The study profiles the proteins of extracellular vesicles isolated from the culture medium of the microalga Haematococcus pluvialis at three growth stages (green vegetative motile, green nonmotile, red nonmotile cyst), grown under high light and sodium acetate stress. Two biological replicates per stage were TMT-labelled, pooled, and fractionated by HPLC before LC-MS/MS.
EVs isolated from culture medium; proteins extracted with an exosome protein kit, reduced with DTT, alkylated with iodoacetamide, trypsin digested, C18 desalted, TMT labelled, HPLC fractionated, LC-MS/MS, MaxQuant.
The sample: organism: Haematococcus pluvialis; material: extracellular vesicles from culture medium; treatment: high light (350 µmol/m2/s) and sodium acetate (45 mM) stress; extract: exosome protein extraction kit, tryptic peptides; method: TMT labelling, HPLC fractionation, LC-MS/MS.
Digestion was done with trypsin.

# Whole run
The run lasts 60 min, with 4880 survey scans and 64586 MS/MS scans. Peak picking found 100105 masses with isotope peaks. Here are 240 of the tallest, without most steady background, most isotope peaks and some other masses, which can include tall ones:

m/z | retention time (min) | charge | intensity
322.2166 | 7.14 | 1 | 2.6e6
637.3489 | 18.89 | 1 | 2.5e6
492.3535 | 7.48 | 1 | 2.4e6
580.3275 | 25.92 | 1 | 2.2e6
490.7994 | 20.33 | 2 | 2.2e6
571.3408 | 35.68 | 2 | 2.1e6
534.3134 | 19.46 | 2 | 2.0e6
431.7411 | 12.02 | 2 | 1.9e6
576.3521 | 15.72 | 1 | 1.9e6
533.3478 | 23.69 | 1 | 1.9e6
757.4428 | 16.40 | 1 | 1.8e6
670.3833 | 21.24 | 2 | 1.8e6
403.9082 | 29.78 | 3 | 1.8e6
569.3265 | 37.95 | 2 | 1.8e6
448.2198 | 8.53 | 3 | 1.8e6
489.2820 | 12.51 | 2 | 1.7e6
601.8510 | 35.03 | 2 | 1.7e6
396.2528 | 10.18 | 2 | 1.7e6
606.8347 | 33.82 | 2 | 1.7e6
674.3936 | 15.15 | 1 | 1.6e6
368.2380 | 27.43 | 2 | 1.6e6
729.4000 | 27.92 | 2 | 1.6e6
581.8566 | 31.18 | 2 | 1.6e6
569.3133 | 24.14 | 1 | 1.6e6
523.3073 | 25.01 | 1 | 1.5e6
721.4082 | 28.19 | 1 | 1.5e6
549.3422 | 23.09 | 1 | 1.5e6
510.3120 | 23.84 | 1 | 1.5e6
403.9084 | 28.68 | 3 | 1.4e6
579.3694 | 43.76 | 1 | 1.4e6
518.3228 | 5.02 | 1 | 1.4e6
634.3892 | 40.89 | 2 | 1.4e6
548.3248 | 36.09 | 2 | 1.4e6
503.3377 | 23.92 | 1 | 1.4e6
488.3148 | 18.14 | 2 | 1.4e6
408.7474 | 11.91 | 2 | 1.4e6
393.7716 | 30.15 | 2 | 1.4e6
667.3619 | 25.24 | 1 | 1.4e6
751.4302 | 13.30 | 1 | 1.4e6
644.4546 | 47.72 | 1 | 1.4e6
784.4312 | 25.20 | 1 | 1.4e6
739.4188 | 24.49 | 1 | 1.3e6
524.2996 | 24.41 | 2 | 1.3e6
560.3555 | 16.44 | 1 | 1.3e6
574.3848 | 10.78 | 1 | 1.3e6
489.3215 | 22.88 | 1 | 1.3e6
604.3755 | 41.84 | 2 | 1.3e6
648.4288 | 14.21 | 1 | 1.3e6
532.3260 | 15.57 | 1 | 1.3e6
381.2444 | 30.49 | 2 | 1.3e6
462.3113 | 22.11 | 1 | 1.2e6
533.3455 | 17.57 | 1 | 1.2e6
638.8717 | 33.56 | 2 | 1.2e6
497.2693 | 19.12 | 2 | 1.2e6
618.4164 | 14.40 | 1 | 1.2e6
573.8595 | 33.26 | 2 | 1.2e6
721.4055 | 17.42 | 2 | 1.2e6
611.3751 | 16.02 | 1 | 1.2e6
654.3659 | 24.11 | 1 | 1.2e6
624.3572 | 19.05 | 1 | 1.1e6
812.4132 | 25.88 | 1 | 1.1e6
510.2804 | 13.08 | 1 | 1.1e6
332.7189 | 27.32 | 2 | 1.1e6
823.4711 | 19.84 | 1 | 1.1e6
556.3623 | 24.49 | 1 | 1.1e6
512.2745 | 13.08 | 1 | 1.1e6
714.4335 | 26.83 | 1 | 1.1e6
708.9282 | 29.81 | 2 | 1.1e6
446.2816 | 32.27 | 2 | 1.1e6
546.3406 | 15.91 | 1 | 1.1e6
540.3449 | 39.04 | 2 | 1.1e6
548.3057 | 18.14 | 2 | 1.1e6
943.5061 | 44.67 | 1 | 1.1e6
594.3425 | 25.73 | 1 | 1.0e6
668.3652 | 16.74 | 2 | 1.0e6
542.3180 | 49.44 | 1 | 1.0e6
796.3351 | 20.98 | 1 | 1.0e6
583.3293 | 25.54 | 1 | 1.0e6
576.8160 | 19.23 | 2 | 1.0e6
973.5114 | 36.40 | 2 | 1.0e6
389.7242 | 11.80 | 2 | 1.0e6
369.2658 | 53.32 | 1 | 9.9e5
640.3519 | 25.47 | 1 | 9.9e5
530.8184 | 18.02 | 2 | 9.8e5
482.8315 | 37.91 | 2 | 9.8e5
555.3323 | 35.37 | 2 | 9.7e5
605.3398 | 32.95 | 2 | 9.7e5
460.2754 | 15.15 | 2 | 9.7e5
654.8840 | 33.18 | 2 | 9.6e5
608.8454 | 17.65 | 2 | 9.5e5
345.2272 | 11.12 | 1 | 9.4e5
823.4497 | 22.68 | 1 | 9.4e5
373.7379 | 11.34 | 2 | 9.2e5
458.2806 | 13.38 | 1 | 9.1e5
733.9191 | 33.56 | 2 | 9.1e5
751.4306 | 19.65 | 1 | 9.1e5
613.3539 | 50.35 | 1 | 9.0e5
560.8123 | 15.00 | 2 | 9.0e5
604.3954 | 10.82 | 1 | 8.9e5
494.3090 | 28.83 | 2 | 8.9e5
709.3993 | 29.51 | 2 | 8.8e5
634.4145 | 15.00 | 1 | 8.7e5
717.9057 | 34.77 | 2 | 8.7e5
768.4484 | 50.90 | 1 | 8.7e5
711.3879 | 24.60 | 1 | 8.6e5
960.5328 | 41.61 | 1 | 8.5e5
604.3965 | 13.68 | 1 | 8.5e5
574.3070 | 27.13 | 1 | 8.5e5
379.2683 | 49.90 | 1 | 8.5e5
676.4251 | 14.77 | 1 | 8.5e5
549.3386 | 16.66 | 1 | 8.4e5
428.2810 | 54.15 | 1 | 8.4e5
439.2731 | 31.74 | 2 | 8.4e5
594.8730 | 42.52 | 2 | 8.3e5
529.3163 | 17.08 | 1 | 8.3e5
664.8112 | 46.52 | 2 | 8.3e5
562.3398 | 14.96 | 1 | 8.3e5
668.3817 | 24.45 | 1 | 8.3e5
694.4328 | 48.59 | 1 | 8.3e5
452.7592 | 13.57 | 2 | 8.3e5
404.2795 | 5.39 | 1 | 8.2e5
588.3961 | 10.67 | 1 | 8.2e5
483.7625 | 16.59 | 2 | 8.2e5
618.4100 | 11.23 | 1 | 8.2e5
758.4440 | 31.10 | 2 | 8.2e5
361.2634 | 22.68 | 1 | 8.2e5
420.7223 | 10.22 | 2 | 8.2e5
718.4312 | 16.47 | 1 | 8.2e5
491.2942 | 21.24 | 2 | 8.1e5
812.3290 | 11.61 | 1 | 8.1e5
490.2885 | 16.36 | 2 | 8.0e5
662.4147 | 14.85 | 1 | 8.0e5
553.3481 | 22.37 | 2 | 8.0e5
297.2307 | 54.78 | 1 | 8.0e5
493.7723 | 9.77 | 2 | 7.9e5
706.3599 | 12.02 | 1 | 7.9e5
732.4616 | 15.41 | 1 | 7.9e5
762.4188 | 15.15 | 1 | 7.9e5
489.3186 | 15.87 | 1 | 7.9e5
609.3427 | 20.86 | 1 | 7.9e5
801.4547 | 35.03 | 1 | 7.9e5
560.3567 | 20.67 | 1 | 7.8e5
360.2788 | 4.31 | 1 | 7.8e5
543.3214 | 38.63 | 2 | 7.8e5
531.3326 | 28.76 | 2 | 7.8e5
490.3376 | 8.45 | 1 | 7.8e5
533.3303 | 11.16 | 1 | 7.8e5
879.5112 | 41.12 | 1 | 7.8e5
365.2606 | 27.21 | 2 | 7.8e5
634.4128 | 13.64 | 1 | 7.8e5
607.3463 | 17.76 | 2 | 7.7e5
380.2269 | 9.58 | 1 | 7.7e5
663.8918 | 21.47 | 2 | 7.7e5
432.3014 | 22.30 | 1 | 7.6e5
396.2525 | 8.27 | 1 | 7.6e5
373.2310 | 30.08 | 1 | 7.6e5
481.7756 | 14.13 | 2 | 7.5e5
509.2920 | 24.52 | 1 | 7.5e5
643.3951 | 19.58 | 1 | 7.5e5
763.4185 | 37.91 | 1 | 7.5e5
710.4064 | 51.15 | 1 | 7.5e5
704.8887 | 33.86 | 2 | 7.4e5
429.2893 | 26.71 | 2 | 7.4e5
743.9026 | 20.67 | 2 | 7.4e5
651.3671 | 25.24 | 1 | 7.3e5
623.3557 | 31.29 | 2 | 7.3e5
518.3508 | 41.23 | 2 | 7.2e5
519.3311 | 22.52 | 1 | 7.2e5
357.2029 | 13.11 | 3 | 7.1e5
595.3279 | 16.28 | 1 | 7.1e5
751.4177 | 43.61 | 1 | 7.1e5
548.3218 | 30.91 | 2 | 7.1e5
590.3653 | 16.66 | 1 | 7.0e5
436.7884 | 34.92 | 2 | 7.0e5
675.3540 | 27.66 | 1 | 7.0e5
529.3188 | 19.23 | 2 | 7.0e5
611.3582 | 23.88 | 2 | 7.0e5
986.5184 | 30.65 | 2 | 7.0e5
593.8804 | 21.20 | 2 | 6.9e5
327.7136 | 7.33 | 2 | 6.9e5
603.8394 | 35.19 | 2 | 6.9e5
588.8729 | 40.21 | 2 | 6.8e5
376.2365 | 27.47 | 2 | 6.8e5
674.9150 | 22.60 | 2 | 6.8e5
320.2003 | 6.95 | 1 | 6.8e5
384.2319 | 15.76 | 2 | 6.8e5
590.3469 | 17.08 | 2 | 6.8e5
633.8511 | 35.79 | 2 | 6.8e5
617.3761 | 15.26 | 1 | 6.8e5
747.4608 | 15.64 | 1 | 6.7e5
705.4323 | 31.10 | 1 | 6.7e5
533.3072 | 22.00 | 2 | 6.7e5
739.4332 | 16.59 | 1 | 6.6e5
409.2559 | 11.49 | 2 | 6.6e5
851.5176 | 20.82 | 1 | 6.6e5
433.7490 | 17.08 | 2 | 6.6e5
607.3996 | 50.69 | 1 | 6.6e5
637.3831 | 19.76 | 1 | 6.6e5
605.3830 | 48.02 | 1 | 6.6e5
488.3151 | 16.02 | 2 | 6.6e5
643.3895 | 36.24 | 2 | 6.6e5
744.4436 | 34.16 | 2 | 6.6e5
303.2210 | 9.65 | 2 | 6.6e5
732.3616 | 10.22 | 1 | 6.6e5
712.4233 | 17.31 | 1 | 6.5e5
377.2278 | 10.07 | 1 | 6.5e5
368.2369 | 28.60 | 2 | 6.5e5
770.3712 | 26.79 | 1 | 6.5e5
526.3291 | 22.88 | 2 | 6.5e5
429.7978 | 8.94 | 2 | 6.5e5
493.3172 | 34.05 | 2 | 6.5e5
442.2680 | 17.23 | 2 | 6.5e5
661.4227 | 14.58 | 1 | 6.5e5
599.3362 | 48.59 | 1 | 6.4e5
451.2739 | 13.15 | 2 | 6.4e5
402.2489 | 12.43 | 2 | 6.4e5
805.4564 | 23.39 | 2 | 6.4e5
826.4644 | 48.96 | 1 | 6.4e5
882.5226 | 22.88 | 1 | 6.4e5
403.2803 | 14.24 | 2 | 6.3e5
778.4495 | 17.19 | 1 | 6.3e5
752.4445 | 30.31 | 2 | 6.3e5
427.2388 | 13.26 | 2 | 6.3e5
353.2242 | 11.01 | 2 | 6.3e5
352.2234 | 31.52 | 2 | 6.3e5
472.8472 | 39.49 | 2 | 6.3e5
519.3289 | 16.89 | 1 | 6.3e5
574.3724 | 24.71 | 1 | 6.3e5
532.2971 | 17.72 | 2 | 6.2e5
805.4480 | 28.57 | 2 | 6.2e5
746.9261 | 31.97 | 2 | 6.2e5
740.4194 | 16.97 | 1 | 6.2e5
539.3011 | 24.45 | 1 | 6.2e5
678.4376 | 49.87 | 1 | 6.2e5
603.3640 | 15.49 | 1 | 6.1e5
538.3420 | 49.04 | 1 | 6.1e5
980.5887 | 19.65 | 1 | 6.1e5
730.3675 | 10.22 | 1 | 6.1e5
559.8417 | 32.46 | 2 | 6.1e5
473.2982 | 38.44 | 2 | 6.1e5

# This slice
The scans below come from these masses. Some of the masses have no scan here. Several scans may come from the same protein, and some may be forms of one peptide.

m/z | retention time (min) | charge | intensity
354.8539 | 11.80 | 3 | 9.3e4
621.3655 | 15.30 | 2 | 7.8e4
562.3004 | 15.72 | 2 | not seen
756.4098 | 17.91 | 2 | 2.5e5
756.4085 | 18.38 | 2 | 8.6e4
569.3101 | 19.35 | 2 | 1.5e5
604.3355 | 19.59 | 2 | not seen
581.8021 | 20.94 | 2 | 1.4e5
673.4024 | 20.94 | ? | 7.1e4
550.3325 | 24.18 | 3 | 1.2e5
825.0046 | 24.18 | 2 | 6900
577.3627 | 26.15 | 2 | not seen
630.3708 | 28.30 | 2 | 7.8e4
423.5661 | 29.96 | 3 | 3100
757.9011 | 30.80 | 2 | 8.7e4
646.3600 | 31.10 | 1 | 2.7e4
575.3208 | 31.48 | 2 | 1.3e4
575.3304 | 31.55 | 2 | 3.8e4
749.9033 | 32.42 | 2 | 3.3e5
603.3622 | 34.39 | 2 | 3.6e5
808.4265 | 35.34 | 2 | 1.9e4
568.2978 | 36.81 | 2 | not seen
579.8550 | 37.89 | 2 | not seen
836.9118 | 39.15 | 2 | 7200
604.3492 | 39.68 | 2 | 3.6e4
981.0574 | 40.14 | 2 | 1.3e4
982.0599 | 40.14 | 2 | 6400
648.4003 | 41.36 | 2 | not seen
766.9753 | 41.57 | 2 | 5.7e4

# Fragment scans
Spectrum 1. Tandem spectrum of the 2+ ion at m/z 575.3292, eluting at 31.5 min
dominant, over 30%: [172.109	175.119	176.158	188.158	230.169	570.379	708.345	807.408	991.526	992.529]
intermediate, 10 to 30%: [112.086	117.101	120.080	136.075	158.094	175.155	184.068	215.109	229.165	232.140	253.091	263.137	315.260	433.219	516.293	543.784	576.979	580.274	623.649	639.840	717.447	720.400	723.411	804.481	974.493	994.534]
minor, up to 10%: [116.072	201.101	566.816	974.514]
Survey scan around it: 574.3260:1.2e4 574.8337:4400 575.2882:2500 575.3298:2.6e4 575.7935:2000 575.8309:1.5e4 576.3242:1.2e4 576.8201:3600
Fragment annotation: 112.086 -> immonium R-NH3; 120.080 -> immonium F; 158.094 -> y1-NH3; 175.119 -> y1; 230.169 -> cleaved tag; 232.140 -> y2; 315.260 -> a1; 433.219 -> y4; 566.816 -> prec-NH3++; 570.379 -> b3; 580.274 -> y5; 708.345 -> y6; 717.447 -> b4; 804.481 -> b5; 807.408 -> y7
Peptide matches: {"[+229.1629]-LVQFSNGR": "99%"}
Source protein: ethanolamine-phosphate cytidylyltransferase (HaLaN_01683, A0A699YIX1, Haematococcus lacustris)

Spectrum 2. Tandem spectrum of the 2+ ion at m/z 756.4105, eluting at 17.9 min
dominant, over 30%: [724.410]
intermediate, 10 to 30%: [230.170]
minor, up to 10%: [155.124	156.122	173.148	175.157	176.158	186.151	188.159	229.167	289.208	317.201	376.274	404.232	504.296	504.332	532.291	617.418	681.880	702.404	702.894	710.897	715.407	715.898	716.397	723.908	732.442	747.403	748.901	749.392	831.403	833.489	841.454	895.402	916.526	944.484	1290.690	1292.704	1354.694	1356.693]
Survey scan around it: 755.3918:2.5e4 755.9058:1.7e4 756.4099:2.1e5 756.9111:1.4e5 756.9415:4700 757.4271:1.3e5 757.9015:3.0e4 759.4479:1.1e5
Fragment annotation: 230.170 -> cleaved tag; 289.208 -> a1; 317.201 -> b1; 376.274 -> y1; 404.232 -> b2; 504.296 -> a3; 504.332 -> y2; 532.291 -> b3; 617.418 -> y3; 724.410 -> prec-CH4SO++; 732.442 -> y4; 747.403 -> prec-H2O++; 831.403 -> b6-CH4SO; 833.489 -> y5; 895.402 -> b6; 916.526 -> y6-CH4SO; 944.484 -> b7-CH4SO
Peptide matches: {"[+229.1629]-SSQM[+15.9949]TDIQK[+229.1629]": "99%"}
Source protein: Thylakoid membrane protein (HaLaN_28079, A0A6A0A9L5, Haematococcus lacustris)

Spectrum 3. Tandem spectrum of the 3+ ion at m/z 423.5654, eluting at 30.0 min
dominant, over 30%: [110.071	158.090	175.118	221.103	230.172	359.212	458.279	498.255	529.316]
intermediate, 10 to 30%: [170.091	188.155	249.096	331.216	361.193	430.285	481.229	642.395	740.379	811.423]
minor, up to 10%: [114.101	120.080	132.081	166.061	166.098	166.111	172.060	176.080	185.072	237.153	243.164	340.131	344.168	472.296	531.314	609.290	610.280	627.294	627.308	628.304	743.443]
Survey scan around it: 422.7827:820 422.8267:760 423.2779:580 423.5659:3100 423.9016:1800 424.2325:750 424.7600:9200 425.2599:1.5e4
Fragment annotation: 110.071 -> immonium H; 158.090 -> y1-NH3; 175.118 -> y1; 331.216 -> a1; 344.168 -> y2-NH3; 359.212 -> b1; 361.193 -> y2; 430.285 -> a2; 458.279 -> b2; 481.229 -> y3-NH3; 498.255 -> y3; 529.316 -> b3; 609.290 -> y4-H2O; 627.294 -> y4; 642.395 -> b4; 740.379 -> y5; 811.423 -> y6
Peptide matches: {"[+229.1629]-EVALEHWR": "90%"}
Source protein: Alpha-D-glucose phosphate-specific phosphoglucomutase (HaLaN_06582, A0A699YVR7, Haematococcus lacustris)

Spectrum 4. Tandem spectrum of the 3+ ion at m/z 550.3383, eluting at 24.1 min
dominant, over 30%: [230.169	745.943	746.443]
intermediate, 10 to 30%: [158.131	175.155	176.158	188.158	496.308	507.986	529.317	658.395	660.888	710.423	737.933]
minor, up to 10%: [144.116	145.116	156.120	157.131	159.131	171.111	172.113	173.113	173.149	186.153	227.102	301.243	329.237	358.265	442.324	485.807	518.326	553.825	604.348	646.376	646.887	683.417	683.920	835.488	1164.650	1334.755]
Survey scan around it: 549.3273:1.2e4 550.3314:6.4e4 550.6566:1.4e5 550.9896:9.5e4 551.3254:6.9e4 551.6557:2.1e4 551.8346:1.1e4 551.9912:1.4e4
Fragment annotation: 230.169 -> cleaved tag; 301.243 -> a1; 329.237 -> b1; 358.265 -> y1-H2O; 442.324 -> b2; 496.308 -> y4++; 553.825 -> y5++; 604.348 -> y6++; 658.395 -> b4; 660.888 -> y7++
Peptide matches: {"[+229.1629]-VITDEEK[+229.1629]K[+229.1629]": "90%"}
Source protein: Elongation factor 3 (HaLaN_00719, A0A699Y7H9, Haematococcus lacustris)

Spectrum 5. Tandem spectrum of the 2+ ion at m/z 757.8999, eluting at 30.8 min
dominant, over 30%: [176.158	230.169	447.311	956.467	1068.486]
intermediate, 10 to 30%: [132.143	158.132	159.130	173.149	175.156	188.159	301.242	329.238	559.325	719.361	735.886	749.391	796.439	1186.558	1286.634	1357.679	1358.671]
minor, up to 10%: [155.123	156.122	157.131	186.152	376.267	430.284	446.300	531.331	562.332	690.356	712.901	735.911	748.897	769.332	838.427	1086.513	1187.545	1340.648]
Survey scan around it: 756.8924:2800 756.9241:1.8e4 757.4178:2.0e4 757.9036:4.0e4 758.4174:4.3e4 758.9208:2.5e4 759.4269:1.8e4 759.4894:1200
Fragment annotation: 230.169 -> cleaved tag; 301.242 -> a1; 329.238 -> b1; 430.284 -> b2; 447.311 -> y2; 531.331 -> a3; 559.325 -> b3; 719.361 -> b4; 748.897 -> prec-H2O++; 749.391 -> prec-NH3++; 796.439 -> y5; 956.467 -> y6; 1068.486 -> b7; 1186.558 -> y8
Peptide matches: {"[+229.1629]-VTEC[+57.0215]FSDAK[+229.1629]": "99%"}
Source protein: a variant or close relative of Elongation factor 3 (HaLaN_00719, A0A699Y7H9, Haematococcus lacustris)

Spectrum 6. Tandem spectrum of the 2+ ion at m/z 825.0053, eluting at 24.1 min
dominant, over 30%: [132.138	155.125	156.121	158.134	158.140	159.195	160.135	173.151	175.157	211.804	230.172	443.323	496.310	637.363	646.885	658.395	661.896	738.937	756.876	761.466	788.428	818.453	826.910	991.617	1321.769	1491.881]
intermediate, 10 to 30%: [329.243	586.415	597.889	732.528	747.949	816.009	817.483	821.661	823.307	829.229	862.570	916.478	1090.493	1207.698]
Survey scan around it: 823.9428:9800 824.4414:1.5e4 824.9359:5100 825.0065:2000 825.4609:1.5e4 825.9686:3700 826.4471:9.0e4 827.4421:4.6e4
Same neutral mass as scan 4, in a different charge state and at about the same time. Recurring here: that scan's b1, b4 and y4++.
Fragment annotation: 329.243 -> b1; 496.310 -> y4++; 637.363 -> b7++; 658.395 -> b4; 816.009 -> prec-H2O++; 862.570 -> y3; 916.478 -> b6; 991.617 -> y4; 1207.698 -> y6
Peptide matches: {"[+229.1629]-VITDEEK[+229.1629]K[+229.1629]": "98%"}
Source protein: Elongation factor 3 (HaLaN_00719, A0A699Y7H9, Haematococcus lacustris)

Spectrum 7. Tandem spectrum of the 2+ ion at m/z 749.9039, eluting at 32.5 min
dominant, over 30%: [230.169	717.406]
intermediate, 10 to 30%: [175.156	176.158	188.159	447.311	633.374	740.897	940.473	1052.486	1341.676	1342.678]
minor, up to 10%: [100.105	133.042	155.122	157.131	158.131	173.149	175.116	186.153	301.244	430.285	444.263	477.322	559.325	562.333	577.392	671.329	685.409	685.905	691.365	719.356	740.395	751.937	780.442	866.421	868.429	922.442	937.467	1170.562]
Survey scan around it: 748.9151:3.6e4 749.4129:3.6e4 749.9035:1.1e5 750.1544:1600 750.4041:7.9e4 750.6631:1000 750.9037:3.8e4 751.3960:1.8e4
Fragment annotation: 133.042 -> immonium C(cam); 230.169 -> cleaved tag; 301.244 -> a1; 430.285 -> b2; 447.311 -> y2; 559.325 -> b3; 562.333 -> y3; 633.374 -> y4; 691.365 -> a4; 719.356 -> b4; 740.897 -> prec-H2O++; 780.442 -> y5; 866.421 -> b5; 937.467 -> b6; 940.473 -> y6; 1052.486 -> b7; 1170.562 -> y8
Peptide matches: {"[+229.1629]-VTEC[+57.0215]FADAK[+229.1629]": "99%"}
Source protein: Elongation factor 3 (HaLaN_00719, A0A699Y7H9, Haematococcus lacustris)

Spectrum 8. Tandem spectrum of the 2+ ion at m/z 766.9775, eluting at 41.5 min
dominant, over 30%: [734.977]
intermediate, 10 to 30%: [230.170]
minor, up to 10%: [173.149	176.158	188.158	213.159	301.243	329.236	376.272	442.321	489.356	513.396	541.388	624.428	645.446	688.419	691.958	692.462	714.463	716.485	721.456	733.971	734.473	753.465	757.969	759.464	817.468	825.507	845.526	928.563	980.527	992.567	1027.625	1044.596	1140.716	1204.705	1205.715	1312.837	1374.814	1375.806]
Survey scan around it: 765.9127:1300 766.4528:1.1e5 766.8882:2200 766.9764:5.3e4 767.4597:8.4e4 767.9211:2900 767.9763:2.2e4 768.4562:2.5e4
Fragment annotation: 230.170 -> cleaved tag; 301.243 -> a1; 329.236 -> b1; 376.272 -> y1; 442.321 -> b2; 489.356 -> y2; 513.396 -> a3; 541.388 -> b3; 624.428 -> b4-CH4SO; 645.446 -> y4; 688.419 -> b4; 716.485 -> y5; 734.977 -> prec-CH4SO++; 753.465 -> b5-CH4SO; 757.969 -> prec-H2O++; 817.468 -> b5; 845.526 -> y6; 928.563 -> y7-CH4SO; 992.567 -> y7; 1027.625 -> y8-CH4SO; 1044.596 -> b8; 1140.716 -> y9-CH4SO; 1204.705 -> y9; 1205.715 -> y9 isotope
Peptide matches: {"[+229.1629]-VLVM[+15.9949]EAGVLK[+229.1629]": "99%"}
Source protein: ABC transporter (HaLaN_24770, A0A6A0A2V3, Haematococcus lacustris)

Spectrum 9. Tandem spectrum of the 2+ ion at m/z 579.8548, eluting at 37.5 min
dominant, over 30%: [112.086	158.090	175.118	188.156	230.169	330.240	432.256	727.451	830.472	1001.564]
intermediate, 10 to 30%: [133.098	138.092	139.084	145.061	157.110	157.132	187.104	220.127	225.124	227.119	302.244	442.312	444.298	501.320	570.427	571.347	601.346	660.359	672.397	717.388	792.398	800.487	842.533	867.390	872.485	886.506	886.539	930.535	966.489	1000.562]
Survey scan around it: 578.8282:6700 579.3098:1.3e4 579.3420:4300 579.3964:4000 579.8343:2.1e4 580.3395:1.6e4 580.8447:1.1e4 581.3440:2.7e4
Fragment annotation: 112.086 -> immonium R-NH3; 157.110 -> y1-H2O; 158.090 -> y1-NH3; 175.118 -> y1; 230.169 -> cleaved tag; 432.256 -> y4; 571.347 -> prec-NH3++; 660.359 -> y6; 717.388 -> y7; 727.451 -> b5; 830.472 -> y8
Peptide matches: {"[+229.1629]-VLGVELGSR": "80%"}
Source protein: TPR_REGION domain-containing protein (HaLaN_32516, A0A6A0AN36, Haematococcus lacustris), if the peptide is right

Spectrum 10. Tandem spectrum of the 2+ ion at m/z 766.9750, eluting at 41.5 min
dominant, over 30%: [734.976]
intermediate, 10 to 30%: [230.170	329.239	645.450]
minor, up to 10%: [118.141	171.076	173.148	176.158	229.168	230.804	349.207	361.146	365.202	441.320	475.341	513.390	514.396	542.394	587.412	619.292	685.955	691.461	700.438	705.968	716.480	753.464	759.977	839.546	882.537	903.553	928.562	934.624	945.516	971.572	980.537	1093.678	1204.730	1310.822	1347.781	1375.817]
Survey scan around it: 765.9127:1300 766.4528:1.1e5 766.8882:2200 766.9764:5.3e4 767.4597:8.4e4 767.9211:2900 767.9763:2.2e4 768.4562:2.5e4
Same precursor as scan 8 and at about the same time. Shared peaks include that scan's b1, y4, y5 and y9.
Fragment annotation: 230.170 -> cleaved tag; 329.239 -> b1; 513.390 -> a3; 645.450 -> y4; 716.480 -> y5; 734.976 -> prec-CH4SO++; 928.562 -> y7-CH4SO; 945.516 -> b7; 1093.678 -> b9-CH4SO; 1204.730 -> y9
Peptide matches: {"[+229.1629]-VLVM[+15.9949]EAGVLK[+229.1629]": "90%"}
Source protein: ABC transporter (HaLaN_24770, A0A6A0A2V3, Haematococcus lacustris)

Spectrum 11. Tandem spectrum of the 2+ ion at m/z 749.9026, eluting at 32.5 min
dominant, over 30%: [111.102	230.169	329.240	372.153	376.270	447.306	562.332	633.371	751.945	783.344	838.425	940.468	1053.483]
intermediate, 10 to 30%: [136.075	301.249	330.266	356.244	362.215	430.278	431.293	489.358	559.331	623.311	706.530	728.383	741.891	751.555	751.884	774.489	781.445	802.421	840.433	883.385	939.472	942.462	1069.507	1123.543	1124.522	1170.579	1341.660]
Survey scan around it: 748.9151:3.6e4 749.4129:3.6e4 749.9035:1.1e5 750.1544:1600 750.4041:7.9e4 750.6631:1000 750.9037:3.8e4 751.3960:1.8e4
The same precursor as scan 7 and at about the same time. The peaks in common include that scan's b2, b3, y2, y3, y4, y6 and y8.
Fragment annotation: 230.169 -> cleaved tag; 301.249 -> a1; 329.240 -> b1; 376.270 -> y1; 430.278 -> b2; 447.306 -> y2; 559.331 -> b3; 562.332 -> y3; 633.371 -> y4; 940.468 -> y6; 1069.507 -> y7; 1123.543 -> b8; 1170.579 -> y8
Peptide matches: {"[+229.1629]-VTEC[+57.0215]FADAK[+229.1629]": "99%"}
Source protein: Elongation factor 3 (HaLaN_00719, A0A699Y7H9, Haematococcus lacustris)

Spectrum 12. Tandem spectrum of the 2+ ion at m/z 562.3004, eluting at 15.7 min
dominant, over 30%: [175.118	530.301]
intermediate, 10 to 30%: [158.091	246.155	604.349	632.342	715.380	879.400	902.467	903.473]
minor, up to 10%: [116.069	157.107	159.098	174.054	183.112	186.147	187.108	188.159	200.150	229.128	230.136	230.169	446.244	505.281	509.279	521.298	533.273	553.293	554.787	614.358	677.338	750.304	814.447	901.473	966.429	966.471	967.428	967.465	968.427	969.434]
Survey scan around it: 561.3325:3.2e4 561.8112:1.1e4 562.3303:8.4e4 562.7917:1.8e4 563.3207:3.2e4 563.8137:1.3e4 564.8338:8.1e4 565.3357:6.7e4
Fragment annotation: 157.107 -> y1-H2O; 158.091 -> y1-NH3; 175.118 -> y1; 229.128 -> y2-NH3; 230.169 -> cleaved tag; 246.155 -> y2; 446.244 -> b2; 505.281 -> a3; 530.301 -> prec-CH4SO++; 533.273 -> b3; 553.293 -> prec-H2O++; 604.349 -> a4; 614.358 -> y6-CH4SO; 632.342 -> b4; 715.380 -> b5-CH4SO; 814.447 -> b6-CH4SO
Peptide matches: {"[+229.1629]-TDSVM[+15.9949]VAR": "99%"}
Source protein: Pyruvate kinase (HaLaN_06731, A0A699YU80, Haematococcus lacustris)

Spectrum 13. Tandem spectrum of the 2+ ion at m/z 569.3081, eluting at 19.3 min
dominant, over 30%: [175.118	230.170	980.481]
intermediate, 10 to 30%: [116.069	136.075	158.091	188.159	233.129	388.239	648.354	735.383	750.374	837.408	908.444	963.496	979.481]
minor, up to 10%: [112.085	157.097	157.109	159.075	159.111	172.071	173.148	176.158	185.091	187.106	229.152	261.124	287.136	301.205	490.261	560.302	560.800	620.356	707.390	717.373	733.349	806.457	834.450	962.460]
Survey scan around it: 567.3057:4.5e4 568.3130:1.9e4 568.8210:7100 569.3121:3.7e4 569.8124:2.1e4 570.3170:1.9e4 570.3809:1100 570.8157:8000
Fragment annotation: 112.085 -> immonium R-NH3; 136.075 -> immonium Y; 157.097 -> SP-CO internal; 157.109 -> y1-H2O; 158.091 -> y1-NH3; 159.111 -> SV-CO internal; 175.118 -> y1; 185.091 -> SP internal; 187.106 -> SV internal; 230.170 -> cleaved tag; 233.129 -> PY-CO internal; 261.124 -> PY internal; 287.136 -> y2-NH3; 301.205 -> b1; 388.239 -> b2; 490.261 -> y4; 560.302 -> prec-H2O++; 560.800 -> prec-NH3++; 620.356 -> a4; 648.354 -> b4; 707.390 -> a5; 717.373 -> b5-H2O; 733.349 -> y6-NH3; 735.383 -> b5; 750.374 -> y6; 806.457 -> a6; 834.450 -> b6; 837.408 -> y7; 963.496 -> b7
Peptide matches: {"[+229.1629]-ASPYSVER": "99%"}
Source protein: Elongation factor 3 (HaLaN_00719, A0A699Y7H9, Haematococcus lacustris)

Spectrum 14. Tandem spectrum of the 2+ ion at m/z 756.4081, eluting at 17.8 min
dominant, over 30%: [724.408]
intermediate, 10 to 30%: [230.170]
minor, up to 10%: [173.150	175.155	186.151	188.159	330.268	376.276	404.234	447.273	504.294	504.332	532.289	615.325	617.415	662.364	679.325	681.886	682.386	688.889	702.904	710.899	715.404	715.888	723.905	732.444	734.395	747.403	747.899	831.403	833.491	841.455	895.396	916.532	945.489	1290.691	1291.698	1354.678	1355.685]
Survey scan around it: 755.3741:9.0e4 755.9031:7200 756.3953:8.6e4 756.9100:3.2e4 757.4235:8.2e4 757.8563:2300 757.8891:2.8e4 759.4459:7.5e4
Same precursor as scan 2 and at about the same time. Shared peaks include scan 2's b2, b3, b6, y1, y2, y3, y4 and y5.
Fragment annotation: 230.170 -> cleaved tag; 376.276 -> y1; 404.234 -> b2; 504.294 -> a3; 504.332 -> y2; 532.289 -> b3; 615.325 -> b4-CH4SO; 617.415 -> y3; 679.325 -> b4; 724.408 -> prec-CH4SO++; 732.444 -> y4; 747.403 -> prec-H2O++; 747.899 -> prec-NH3++; 831.403 -> b6-CH4SO; 833.491 -> y5; 895.396 -> b6; 916.532 -> y6-CH4SO
Peptide matches: {"[+229.1629]-SSQM[+15.9949]TDIQK[+229.1629]": "99%"}
Source protein: Thylakoid membrane protein (HaLaN_28079, A0A6A0A9L5, Haematococcus lacustris)

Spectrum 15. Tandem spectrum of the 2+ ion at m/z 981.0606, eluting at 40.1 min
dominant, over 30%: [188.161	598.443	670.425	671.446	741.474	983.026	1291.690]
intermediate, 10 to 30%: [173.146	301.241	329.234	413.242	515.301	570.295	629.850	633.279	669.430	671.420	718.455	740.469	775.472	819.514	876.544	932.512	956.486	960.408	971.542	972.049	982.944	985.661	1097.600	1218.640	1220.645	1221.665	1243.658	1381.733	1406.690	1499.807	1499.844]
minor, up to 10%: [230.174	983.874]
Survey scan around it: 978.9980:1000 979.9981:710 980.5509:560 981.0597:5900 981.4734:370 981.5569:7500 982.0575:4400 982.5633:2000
Fragment annotation: 301.241 -> a1; 329.234 -> b1; 413.242 -> LLDA internal; 670.425 -> b4; 718.455 -> y5; 741.474 -> b5; 819.514 -> y6; 876.544 -> y7; 972.049 -> prec-H2O++; 1220.645 -> y10; 1243.658 -> b10; 1291.690 -> y11; 1381.733 -> b12-H2O; 1406.690 -> y12
Peptide matches: {"[+229.1629]-VLLDAPC[+57.0215]SGTGVVSK[+229.1629]": "99%"}
Source protein: SAM-dependent MTase RsmB/NOP-type domain-containing protein (HaLaN_13422, A0A699ZM76, Haematococcus lacustris)

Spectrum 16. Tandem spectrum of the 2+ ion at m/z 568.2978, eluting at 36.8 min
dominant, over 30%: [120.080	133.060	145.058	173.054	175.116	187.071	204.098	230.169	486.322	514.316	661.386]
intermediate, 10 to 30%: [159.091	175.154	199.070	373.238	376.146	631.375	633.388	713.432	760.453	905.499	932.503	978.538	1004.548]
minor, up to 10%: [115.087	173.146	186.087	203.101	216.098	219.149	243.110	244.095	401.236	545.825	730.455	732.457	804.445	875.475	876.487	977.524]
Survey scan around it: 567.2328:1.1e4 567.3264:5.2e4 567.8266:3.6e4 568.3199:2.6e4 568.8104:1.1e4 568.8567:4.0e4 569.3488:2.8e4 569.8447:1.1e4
Fragment annotation: 120.080 -> immonium F; 133.060 -> y1; 173.054 -> DG internal; 186.087 -> y2-H2O; 187.071 -> y2-NH3; 204.098 -> y2; 230.169 -> cleaved tag; 243.110 -> y3-H2O; 244.095 -> y3-NH3; 373.238 -> a2; 376.146 -> y4; 401.236 -> b2; 486.322 -> a3; 514.316 -> b3; 633.388 -> a4; 661.386 -> b4; 732.457 -> a5; 760.453 -> b5; 875.475 -> b6; 932.503 -> b7
Peptide matches: {"[+229.1629]-GNIFVDGAN": "99%"}
Source protein: ABC transporter (HaLaN_24770, A0A6A0A2V3, Haematococcus lacustris)

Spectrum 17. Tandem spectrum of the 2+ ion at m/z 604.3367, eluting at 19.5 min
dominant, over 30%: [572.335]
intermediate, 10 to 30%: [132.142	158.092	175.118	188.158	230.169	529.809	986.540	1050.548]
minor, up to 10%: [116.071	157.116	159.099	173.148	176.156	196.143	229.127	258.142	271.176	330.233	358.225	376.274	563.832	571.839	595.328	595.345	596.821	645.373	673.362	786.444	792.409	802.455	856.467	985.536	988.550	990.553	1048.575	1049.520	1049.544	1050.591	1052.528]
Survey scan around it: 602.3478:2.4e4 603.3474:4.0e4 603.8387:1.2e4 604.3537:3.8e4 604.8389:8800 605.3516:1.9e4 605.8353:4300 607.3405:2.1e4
Fragment annotation: 158.092 -> y1-NH3; 175.118 -> y1; 230.169 -> cleaved tag; 271.176 -> y2-NH3; 330.233 -> a1; 358.225 -> b1; 572.335 -> prec-CH4SO++; 595.328 -> prec-H2O++; 645.373 -> b4; 673.362 -> y6-CH4SO; 786.444 -> y7-CH4SO; 792.409 -> b5; 856.467 -> b6-CH4SO
Peptide matches: {"[+229.1629]-QLSSM[+15.9949]QLR": "99%"}
Source protein: Cytosolic carboxypeptidase N-terminal domain-containing protein (HaLaN_05443, A0A699YTB1, Haematococcus lacustris)

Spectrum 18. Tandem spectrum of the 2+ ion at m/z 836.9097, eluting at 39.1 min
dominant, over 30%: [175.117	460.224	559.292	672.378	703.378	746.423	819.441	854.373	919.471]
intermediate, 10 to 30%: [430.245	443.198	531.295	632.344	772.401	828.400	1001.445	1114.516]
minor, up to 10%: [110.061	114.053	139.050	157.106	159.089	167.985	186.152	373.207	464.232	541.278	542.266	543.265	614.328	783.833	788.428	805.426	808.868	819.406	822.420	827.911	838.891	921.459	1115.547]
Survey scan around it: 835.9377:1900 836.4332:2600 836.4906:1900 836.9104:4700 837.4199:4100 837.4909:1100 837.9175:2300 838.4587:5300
Fragment annotation: 157.106 -> y1-H2O; 175.117 -> y1; 430.245 -> b2; 443.198 -> y4-NH3; 460.224 -> y4; 531.295 -> b3; 542.266 -> y5-NH3; 559.292 -> y5; 614.328 -> b4-H2O; 632.344 -> b4; 672.378 -> y6; 703.378 -> b5; 819.441 -> y7; 827.911 -> prec-H2O++; 828.400 -> prec-NH3++; 854.373 -> b6; 1001.445 -> b7; 1114.516 -> b8
Peptide matches: {"[+229.1629]-EATTAC[+47.9847]FLVNGNR": "90%"}
Source protein: Elongation factor 3 (HaLaN_00719, A0A699Y7H9, Haematococcus lacustris)

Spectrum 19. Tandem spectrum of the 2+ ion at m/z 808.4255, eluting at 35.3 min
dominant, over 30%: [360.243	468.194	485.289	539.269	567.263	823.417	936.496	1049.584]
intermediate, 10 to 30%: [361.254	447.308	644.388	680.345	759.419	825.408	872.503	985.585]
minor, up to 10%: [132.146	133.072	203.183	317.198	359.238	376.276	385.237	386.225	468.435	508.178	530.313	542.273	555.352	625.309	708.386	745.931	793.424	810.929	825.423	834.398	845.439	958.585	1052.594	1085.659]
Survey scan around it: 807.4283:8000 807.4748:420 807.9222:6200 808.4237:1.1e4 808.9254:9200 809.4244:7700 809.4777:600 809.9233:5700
Fragment annotation: 317.198 -> b1; 376.276 -> y1; 447.308 -> y2; 468.194 -> b2; 539.269 -> a3; 567.263 -> b3; 644.388 -> y4-CH4SO; 680.345 -> b4; 708.386 -> y4; 759.419 -> y5-CH4SO; 793.424 -> b5; 823.417 -> y5; 872.503 -> y6-CH4SO; 936.496 -> y6; 985.585 -> y7-CH4SO; 1049.584 -> y7
Peptide matches: {"[+229.1629]-SC[+47.9847]VIIDNM[+15.9949]AK[+229.1629]": "90%"}
Source protein: Elongation factor 3 (HaLaN_00719, A0A699Y7H9, Haematococcus lacustris)

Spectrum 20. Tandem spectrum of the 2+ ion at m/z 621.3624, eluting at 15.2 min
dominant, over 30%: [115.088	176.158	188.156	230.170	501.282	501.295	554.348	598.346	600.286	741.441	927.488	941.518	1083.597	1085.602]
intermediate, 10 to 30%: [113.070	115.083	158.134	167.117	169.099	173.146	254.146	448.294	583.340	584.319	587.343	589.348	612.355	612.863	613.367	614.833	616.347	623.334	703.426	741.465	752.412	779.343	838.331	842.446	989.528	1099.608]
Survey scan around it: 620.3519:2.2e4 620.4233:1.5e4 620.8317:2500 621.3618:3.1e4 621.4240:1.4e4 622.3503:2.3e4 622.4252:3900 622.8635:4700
Fragment annotation: 230.170 -> cleaved tag; 501.282 -> b3; 598.346 -> b4; 612.355 -> prec-H2O++; 612.863 -> prec-H2O++ isotope; 613.367 -> prec-H2O++ 2nd isotope; 741.441 -> y5; 752.412 -> b6; 941.518 -> y7
Peptide matches: {"[+229.1629]-AAEPPGNK[+229.1629]": "45%"}
Source protein: EF-hand domain-containing protein (HaLaN_31521, A0A6A0AH77, Haematococcus lacustris), if the peptide is right

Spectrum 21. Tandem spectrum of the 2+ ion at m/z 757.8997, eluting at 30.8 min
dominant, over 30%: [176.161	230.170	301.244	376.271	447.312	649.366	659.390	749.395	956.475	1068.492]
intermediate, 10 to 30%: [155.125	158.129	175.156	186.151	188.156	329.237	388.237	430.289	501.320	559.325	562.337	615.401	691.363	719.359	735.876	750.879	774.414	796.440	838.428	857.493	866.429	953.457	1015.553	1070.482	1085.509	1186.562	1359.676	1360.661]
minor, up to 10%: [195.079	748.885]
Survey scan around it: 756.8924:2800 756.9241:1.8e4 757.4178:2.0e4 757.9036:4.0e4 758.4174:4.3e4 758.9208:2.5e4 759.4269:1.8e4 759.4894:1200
The same precursor as scan 5 and at about the same time. The peaks in common include scan 5's b2, b3, b4, b7, y2, y5, y6 and y8.
Fragment annotation: 230.170 -> cleaved tag; 301.244 -> a1; 329.237 -> b1; 376.271 -> y1; 430.289 -> b2; 447.312 -> y2; 559.325 -> b3; 562.337 -> y3; 649.366 -> y4; 691.363 -> a4; 719.359 -> b4; 748.885 -> prec-H2O++; 749.395 -> prec-NH3++; 796.440 -> y5; 838.428 -> a5; 866.429 -> b5; 953.457 -> b6; 956.475 -> y6; 1068.492 -> b7; 1085.509 -> y7; 1186.562 -> y8
Peptide matches: {"[+229.1629]-VTEC[+57.0215]FSDAK[+229.1629]": "99%"}
Source protein: a variant or close relative of Elongation factor 3 (HaLaN_00719, A0A699Y7H9, Haematococcus lacustris)

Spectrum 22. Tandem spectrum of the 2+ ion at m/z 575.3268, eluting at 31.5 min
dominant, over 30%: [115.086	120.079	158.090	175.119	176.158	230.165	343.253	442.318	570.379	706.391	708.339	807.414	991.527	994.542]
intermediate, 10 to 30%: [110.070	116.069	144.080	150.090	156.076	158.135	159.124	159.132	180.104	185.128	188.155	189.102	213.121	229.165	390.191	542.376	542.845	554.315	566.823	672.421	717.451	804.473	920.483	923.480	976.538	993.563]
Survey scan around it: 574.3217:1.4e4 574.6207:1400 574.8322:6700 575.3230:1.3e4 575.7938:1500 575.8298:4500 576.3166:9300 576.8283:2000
Same precursor as scan 1 and at about the same time. The peaks in common include that scan's b3, b4, b5, y1, y6 and y7.
Fragment annotation: 120.079 -> immonium F; 158.090 -> y1-NH3; 175.119 -> y1; 343.253 -> b1; 442.318 -> b2; 542.376 -> a3; 566.823 -> prec-NH3++; 570.379 -> b3; 708.339 -> y6; 717.451 -> b4; 804.473 -> b5; 807.414 -> y7
Peptide matches: {"[+229.1629]-LVQFSNGR": "90%"}
Source protein: ethanolamine-phosphate cytidylyltransferase (HaLaN_01683, A0A699YIX1, Haematococcus lacustris)

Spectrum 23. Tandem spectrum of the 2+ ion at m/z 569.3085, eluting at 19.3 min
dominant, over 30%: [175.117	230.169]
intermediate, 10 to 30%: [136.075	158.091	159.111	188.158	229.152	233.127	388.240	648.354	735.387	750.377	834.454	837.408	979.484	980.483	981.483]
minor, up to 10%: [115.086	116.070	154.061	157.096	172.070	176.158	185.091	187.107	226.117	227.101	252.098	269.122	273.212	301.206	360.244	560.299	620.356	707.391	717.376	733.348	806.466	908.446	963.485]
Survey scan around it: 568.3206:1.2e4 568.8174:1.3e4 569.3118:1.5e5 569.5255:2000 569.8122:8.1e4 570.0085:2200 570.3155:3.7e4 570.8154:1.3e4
The same precursor as scan 13 and at about the same time. Shared peaks include that scan's b1, b2, b4, b5, b6, y1, y6 and y7.
Fragment annotation: 136.075 -> immonium Y; 157.096 -> SP-CO internal; 158.091 -> y1-NH3; 159.111 -> SV-CO internal; 175.117 -> y1; 185.091 -> SP internal; 187.107 -> SV internal; 230.169 -> cleaved tag; 273.212 -> a1; 301.206 -> b1; 360.244 -> a2; 388.240 -> b2; 560.299 -> prec-H2O++; 620.356 -> a4; 648.354 -> b4; 707.391 -> a5; 717.376 -> b5-H2O; 733.348 -> y6-NH3; 735.387 -> b5; 750.377 -> y6; 834.454 -> b6; 837.408 -> y7
Peptide matches: {"[+229.1629]-ASPYSVER": "99%"}
Source protein: Elongation factor 3 (HaLaN_00719, A0A699Y7H9, Haematococcus lacustris)

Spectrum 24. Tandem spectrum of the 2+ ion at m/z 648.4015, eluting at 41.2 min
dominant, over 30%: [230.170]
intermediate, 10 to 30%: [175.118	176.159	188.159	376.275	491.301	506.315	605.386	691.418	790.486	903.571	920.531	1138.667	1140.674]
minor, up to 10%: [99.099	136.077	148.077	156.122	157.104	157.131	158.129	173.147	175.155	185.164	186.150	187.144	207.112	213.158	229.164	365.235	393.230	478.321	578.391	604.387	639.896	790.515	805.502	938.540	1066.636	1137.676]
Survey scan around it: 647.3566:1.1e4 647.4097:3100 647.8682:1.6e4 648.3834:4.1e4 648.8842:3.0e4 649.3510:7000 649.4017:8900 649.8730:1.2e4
Fragment annotation: 136.077 -> immonium Y; 230.170 -> cleaved tag; 365.235 -> a1; 376.275 -> y1; 393.230 -> b1; 478.321 -> a2; 491.301 -> y2; 506.315 -> b2; 604.387 -> y3; 605.386 -> b3; 691.418 -> y4; 790.486 -> y5; 805.502 -> b5; 903.571 -> y6; 920.531 -> b6
Peptide matches: {"[+229.1629]-YLVSLDK[+229.1629]": "99%"}
Source protein: Elongation factor 3 (HaLaN_00719, A0A699Y7H9, Haematococcus lacustris)

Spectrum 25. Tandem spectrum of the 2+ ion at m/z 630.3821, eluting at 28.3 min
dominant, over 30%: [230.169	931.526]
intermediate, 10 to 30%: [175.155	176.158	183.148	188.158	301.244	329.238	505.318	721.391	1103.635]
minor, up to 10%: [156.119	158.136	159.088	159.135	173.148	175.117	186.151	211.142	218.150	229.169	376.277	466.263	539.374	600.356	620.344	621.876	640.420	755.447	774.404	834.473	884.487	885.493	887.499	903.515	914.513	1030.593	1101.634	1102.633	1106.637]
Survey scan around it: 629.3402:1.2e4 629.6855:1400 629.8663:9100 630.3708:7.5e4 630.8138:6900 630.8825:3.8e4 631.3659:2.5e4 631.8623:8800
Fragment annotation: 183.148 -> PI-CO internal; 211.142 -> PI internal; 230.169 -> cleaved tag; 301.244 -> a1; 329.238 -> b1; 376.277 -> y1; 466.263 -> y6++; 505.318 -> y2; 539.374 -> b3; 620.344 -> y3; 640.420 -> b4; 721.391 -> y4; 755.447 -> b5; 834.473 -> y5; 884.487 -> b6; 885.493 -> b6 isotope; 931.526 -> y6
Peptide matches: {"[+229.1629]-VPITDEK[+229.1629]": "99%"}
Source protein: Tyrosine specific protein phosphatases domain-containing protein (HaLaN_04738, A0A699YHB8, Haematococcus lacustris)

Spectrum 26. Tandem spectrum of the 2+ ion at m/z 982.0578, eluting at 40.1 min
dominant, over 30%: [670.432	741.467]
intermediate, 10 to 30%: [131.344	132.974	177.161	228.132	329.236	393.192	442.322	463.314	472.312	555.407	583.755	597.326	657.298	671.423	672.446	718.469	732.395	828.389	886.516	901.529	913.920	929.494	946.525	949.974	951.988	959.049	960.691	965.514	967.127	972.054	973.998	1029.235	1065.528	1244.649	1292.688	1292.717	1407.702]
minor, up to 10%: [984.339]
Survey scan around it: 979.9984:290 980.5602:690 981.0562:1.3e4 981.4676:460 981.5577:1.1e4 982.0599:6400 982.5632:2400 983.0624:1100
Fragment annotation: 329.236 -> b1; 442.322 -> b2; 463.314 -> y2; 555.407 -> b3; 670.432 -> b4; 718.469 -> y5; 741.467 -> b5; 946.525 -> y8-NH3; 972.054 -> prec-H2O++
Peptide matches: {"[+229.1629]-VLLDAPC[+57.0215]SGTGVVSK[+229.1629] with an M+2 precursor": "99%"}
Source protein: SAM-dependent MTase RsmB/NOP-type domain-containing protein (HaLaN_13422, A0A699ZM76, Haematococcus lacustris)

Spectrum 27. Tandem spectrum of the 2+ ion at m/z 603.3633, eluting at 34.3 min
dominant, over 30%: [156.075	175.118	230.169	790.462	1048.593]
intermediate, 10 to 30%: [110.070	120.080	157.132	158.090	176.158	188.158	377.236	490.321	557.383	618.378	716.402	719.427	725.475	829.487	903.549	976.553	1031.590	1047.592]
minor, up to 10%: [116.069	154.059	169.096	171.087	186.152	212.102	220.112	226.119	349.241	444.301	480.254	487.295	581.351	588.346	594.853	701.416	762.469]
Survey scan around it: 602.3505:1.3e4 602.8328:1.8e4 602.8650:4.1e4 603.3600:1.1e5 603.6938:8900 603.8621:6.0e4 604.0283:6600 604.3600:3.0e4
Fragment annotation: 120.080 -> immonium F; 158.090 -> y1-NH3; 175.118 -> y1; 230.169 -> cleaved tag; 349.241 -> a1; 377.236 -> b1; 487.295 -> y4; 490.321 -> b2; 588.346 -> y5; 594.853 -> prec-NH3++; 618.378 -> b3; 701.416 -> b4-H2O; 716.402 -> y6; 719.427 -> b4; 762.469 -> a5; 790.462 -> b5; 829.487 -> y7; 903.549 -> b6
Peptide matches: {"[+229.1629]-FIQTAIQR": "99%"}
Source protein: ABC transporter (HaLaN_24770, A0A6A0A2V3, Haematococcus lacustris)

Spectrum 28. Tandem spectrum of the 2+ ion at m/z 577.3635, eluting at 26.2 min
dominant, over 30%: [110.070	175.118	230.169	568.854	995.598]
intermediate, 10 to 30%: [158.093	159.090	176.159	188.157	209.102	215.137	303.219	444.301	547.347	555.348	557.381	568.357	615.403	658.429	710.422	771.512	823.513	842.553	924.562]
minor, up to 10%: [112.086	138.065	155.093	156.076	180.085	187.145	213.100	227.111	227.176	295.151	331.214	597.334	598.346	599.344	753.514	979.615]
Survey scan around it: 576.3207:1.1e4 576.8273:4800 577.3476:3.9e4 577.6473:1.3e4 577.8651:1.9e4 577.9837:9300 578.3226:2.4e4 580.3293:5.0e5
Fragment annotation: 110.070 -> immonium H; 112.086 -> immonium R-NH3; 158.093 -> y1-NH3; 175.118 -> y1; 209.102 -> AH internal; 215.137 -> IT internal; 227.176 -> II internal; 230.169 -> cleaved tag; 295.151 -> y2-NH3; 303.219 -> a1; 331.214 -> b1; 444.301 -> b2; 557.381 -> b3; 568.357 -> prec-H2O++; 568.854 -> prec-NH3++; 597.334 -> y5; 658.429 -> b4; 710.422 -> y6; 753.514 -> b5-H2O; 771.512 -> b5; 823.513 -> y7; 842.553 -> b6; 979.615 -> b7
Peptide matches: {"[+229.1629]-TIITIAHR": "95%"}
Source protein: ABC transporter (HaLaN_24770, A0A6A0A2V3, Haematococcus lacustris)

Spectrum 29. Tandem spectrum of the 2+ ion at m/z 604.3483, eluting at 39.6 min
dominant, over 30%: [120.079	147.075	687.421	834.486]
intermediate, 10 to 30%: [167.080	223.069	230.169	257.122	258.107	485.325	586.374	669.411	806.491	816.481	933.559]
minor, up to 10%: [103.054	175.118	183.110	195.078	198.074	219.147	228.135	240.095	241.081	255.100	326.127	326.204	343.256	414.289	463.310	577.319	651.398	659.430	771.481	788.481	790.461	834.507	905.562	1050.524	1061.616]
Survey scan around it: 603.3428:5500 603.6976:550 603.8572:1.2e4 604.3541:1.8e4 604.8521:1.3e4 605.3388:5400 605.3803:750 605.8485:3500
Fragment annotation: 120.079 -> immonium F; 147.075 -> y1; 228.135 -> VQ internal; 230.169 -> cleaved tag; 257.122 -> y2-H2O; 258.107 -> y2-NH3; 343.256 -> b1; 414.289 -> b2; 485.325 -> b3; 586.374 -> b4; 659.430 -> a5; 669.411 -> b5-H2O; 687.421 -> b5; 806.491 -> a6; 816.481 -> b6-H2O; 834.486 -> b6; 905.562 -> a7; 933.559 -> b7; 1061.616 -> b8
Peptide matches: {"[+229.1629]-LAATTFVQQ": "99%"}
Source protein: Elongation factor 3 (HaLaN_00719, A0A699Y7H9, Haematococcus lacustris)

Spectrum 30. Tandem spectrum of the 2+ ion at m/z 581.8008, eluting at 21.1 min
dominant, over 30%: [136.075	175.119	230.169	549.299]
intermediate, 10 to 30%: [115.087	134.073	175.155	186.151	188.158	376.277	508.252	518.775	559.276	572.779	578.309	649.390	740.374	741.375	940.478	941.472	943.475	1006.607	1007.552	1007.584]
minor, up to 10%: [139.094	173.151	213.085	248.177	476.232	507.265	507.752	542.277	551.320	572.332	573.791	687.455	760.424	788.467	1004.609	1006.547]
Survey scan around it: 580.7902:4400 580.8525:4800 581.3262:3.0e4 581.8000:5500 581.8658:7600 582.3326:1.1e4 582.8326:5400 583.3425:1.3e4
Fragment annotation: -
Peptide matches: unknown

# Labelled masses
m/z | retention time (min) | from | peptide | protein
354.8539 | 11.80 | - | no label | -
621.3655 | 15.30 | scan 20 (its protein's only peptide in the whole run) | [+229.1629]-AAEPPGNK[+229.1629] (only a guess) | EF-hand domain-containing protein (A0A6A0AH77), if the peptide is right (rests on one peptide)
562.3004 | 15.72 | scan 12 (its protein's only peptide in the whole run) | [+229.1629]-TDSVM[+15.9949]VAR | Pyruvate kinase (A0A699YU80) (rests on one peptide)
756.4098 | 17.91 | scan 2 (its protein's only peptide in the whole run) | [+229.1629]-SSQM[+15.9949]TDIQK[+229.1629] | Thylakoid membrane protein (A0A6A0A9L5) (rests on one peptide)
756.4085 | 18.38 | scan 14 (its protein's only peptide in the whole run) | [+229.1629]-SSQM[+15.9949]TDIQK[+229.1629] | Thylakoid membrane protein (A0A6A0A9L5) (rests on one peptide)
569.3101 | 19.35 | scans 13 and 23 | [+229.1629]-ASPYSVER | Elongation factor 3 (A0A699Y7H9)
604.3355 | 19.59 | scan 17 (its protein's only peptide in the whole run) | [+229.1629]-QLSSM[+15.9949]QLR | Cytosolic carboxypeptidase N-terminal domain-containing protein (A0A699YTB1) (rests on one peptide)
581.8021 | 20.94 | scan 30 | no label | -
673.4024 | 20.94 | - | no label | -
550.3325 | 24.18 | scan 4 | [+229.1629]-VITDEEK[+229.1629]K[+229.1629] | Elongation factor 3 (A0A699Y7H9)
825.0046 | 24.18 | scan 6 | [+229.1629]-VITDEEK[+229.1629]K[+229.1629] | Elongation factor 3 (A0A699Y7H9)
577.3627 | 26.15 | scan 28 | [+229.1629]-TIITIAHR | ABC transporter (A0A6A0A2V3)
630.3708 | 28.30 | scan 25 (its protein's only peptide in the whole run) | [+229.1629]-VPITDEK[+229.1629] | Tyrosine specific protein phosphatases domain-containing protein (A0A699YHB8) (rests on one peptide)
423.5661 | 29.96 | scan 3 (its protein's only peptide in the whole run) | [+229.1629]-EVALEHWR | Alpha-D-glucose phosphate-specific phosphoglucomutase (A0A699YVR7) (rests on one peptide)
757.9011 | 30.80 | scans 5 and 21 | [+229.1629]-VTEC[+57.0215]FSDAK[+229.1629] | a variant or close relative of Elongation factor 3 (A0A699Y7H9)
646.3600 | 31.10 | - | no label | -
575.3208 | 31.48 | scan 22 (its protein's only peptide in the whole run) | [+229.1629]-LVQFSNGR | ethanolamine-phosphate cytidylyltransferase (A0A699YIX1) (rests on one peptide)
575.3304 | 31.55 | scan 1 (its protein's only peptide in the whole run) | [+229.1629]-LVQFSNGR | ethanolamine-phosphate cytidylyltransferase (A0A699YIX1) (rests on one peptide)
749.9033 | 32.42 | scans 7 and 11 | [+229.1629]-VTEC[+57.0215]FADAK[+229.1629] | Elongation factor 3 (A0A699Y7H9)
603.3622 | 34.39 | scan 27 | [+229.1629]-FIQTAIQR | ABC transporter (A0A6A0A2V3)
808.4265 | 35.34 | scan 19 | [+229.1629]-SC[+47.9847]VIIDNM[+15.9949]AK[+229.1629] | Elongation factor 3 (A0A699Y7H9)
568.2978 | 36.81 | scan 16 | [+229.1629]-GNIFVDGAN | ABC transporter (A0A6A0A2V3)
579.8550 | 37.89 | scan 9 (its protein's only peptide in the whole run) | [+229.1629]-VLGVELGSR (uncertain) | TPR_REGION domain-containing protein (A0A6A0AN36), if the peptide is right (rests on one peptide)
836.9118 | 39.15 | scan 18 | [+229.1629]-EATTAC[+47.9847]FLVNGNR | Elongation factor 3 (A0A699Y7H9)
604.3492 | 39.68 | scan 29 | [+229.1629]-LAATTFVQQ | Elongation factor 3 (A0A699Y7H9)
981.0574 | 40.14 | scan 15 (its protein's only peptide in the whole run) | [+229.1629]-VLLDAPC[+57.0215]SGTGVVSK[+229.1629] | SAM-dependent MTase RsmB/NOP-type domain-containing protein (A0A699ZM76) (rests on one peptide)
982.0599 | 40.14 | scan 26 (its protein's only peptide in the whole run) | [+229.1629]-VLLDAPC[+57.0215]SGTGVVSK[+229.1629] with an M+2 precursor | SAM-dependent MTase RsmB/NOP-type domain-containing protein (A0A699ZM76) (rests on one peptide)
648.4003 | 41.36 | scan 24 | [+229.1629]-YLVSLDK[+229.1629] | Elongation factor 3 (A0A699Y7H9)
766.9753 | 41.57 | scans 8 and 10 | [+229.1629]-VLVM[+15.9949]EAGVLK[+229.1629] | ABC transporter (A0A6A0A2V3)

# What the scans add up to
- Scans 4, 5, 6, 7, 11, 13, 18, 19, 21, 23, 24 and 29: 8 peptides of Elongation factor 3 (HaLaN_00719, A0A699Y7H9, Haematococcus lacustris) or of its close relatives.
- Scans 8, 10, 16, 27 and 28: 4 peptides of ABC transporter (HaLaN_24770, A0A6A0A2V3, Haematococcus lacustris). These scans cover residues 902-909, 1094-1102, 1225-1232 and 1242-1251 of its 1295 residues.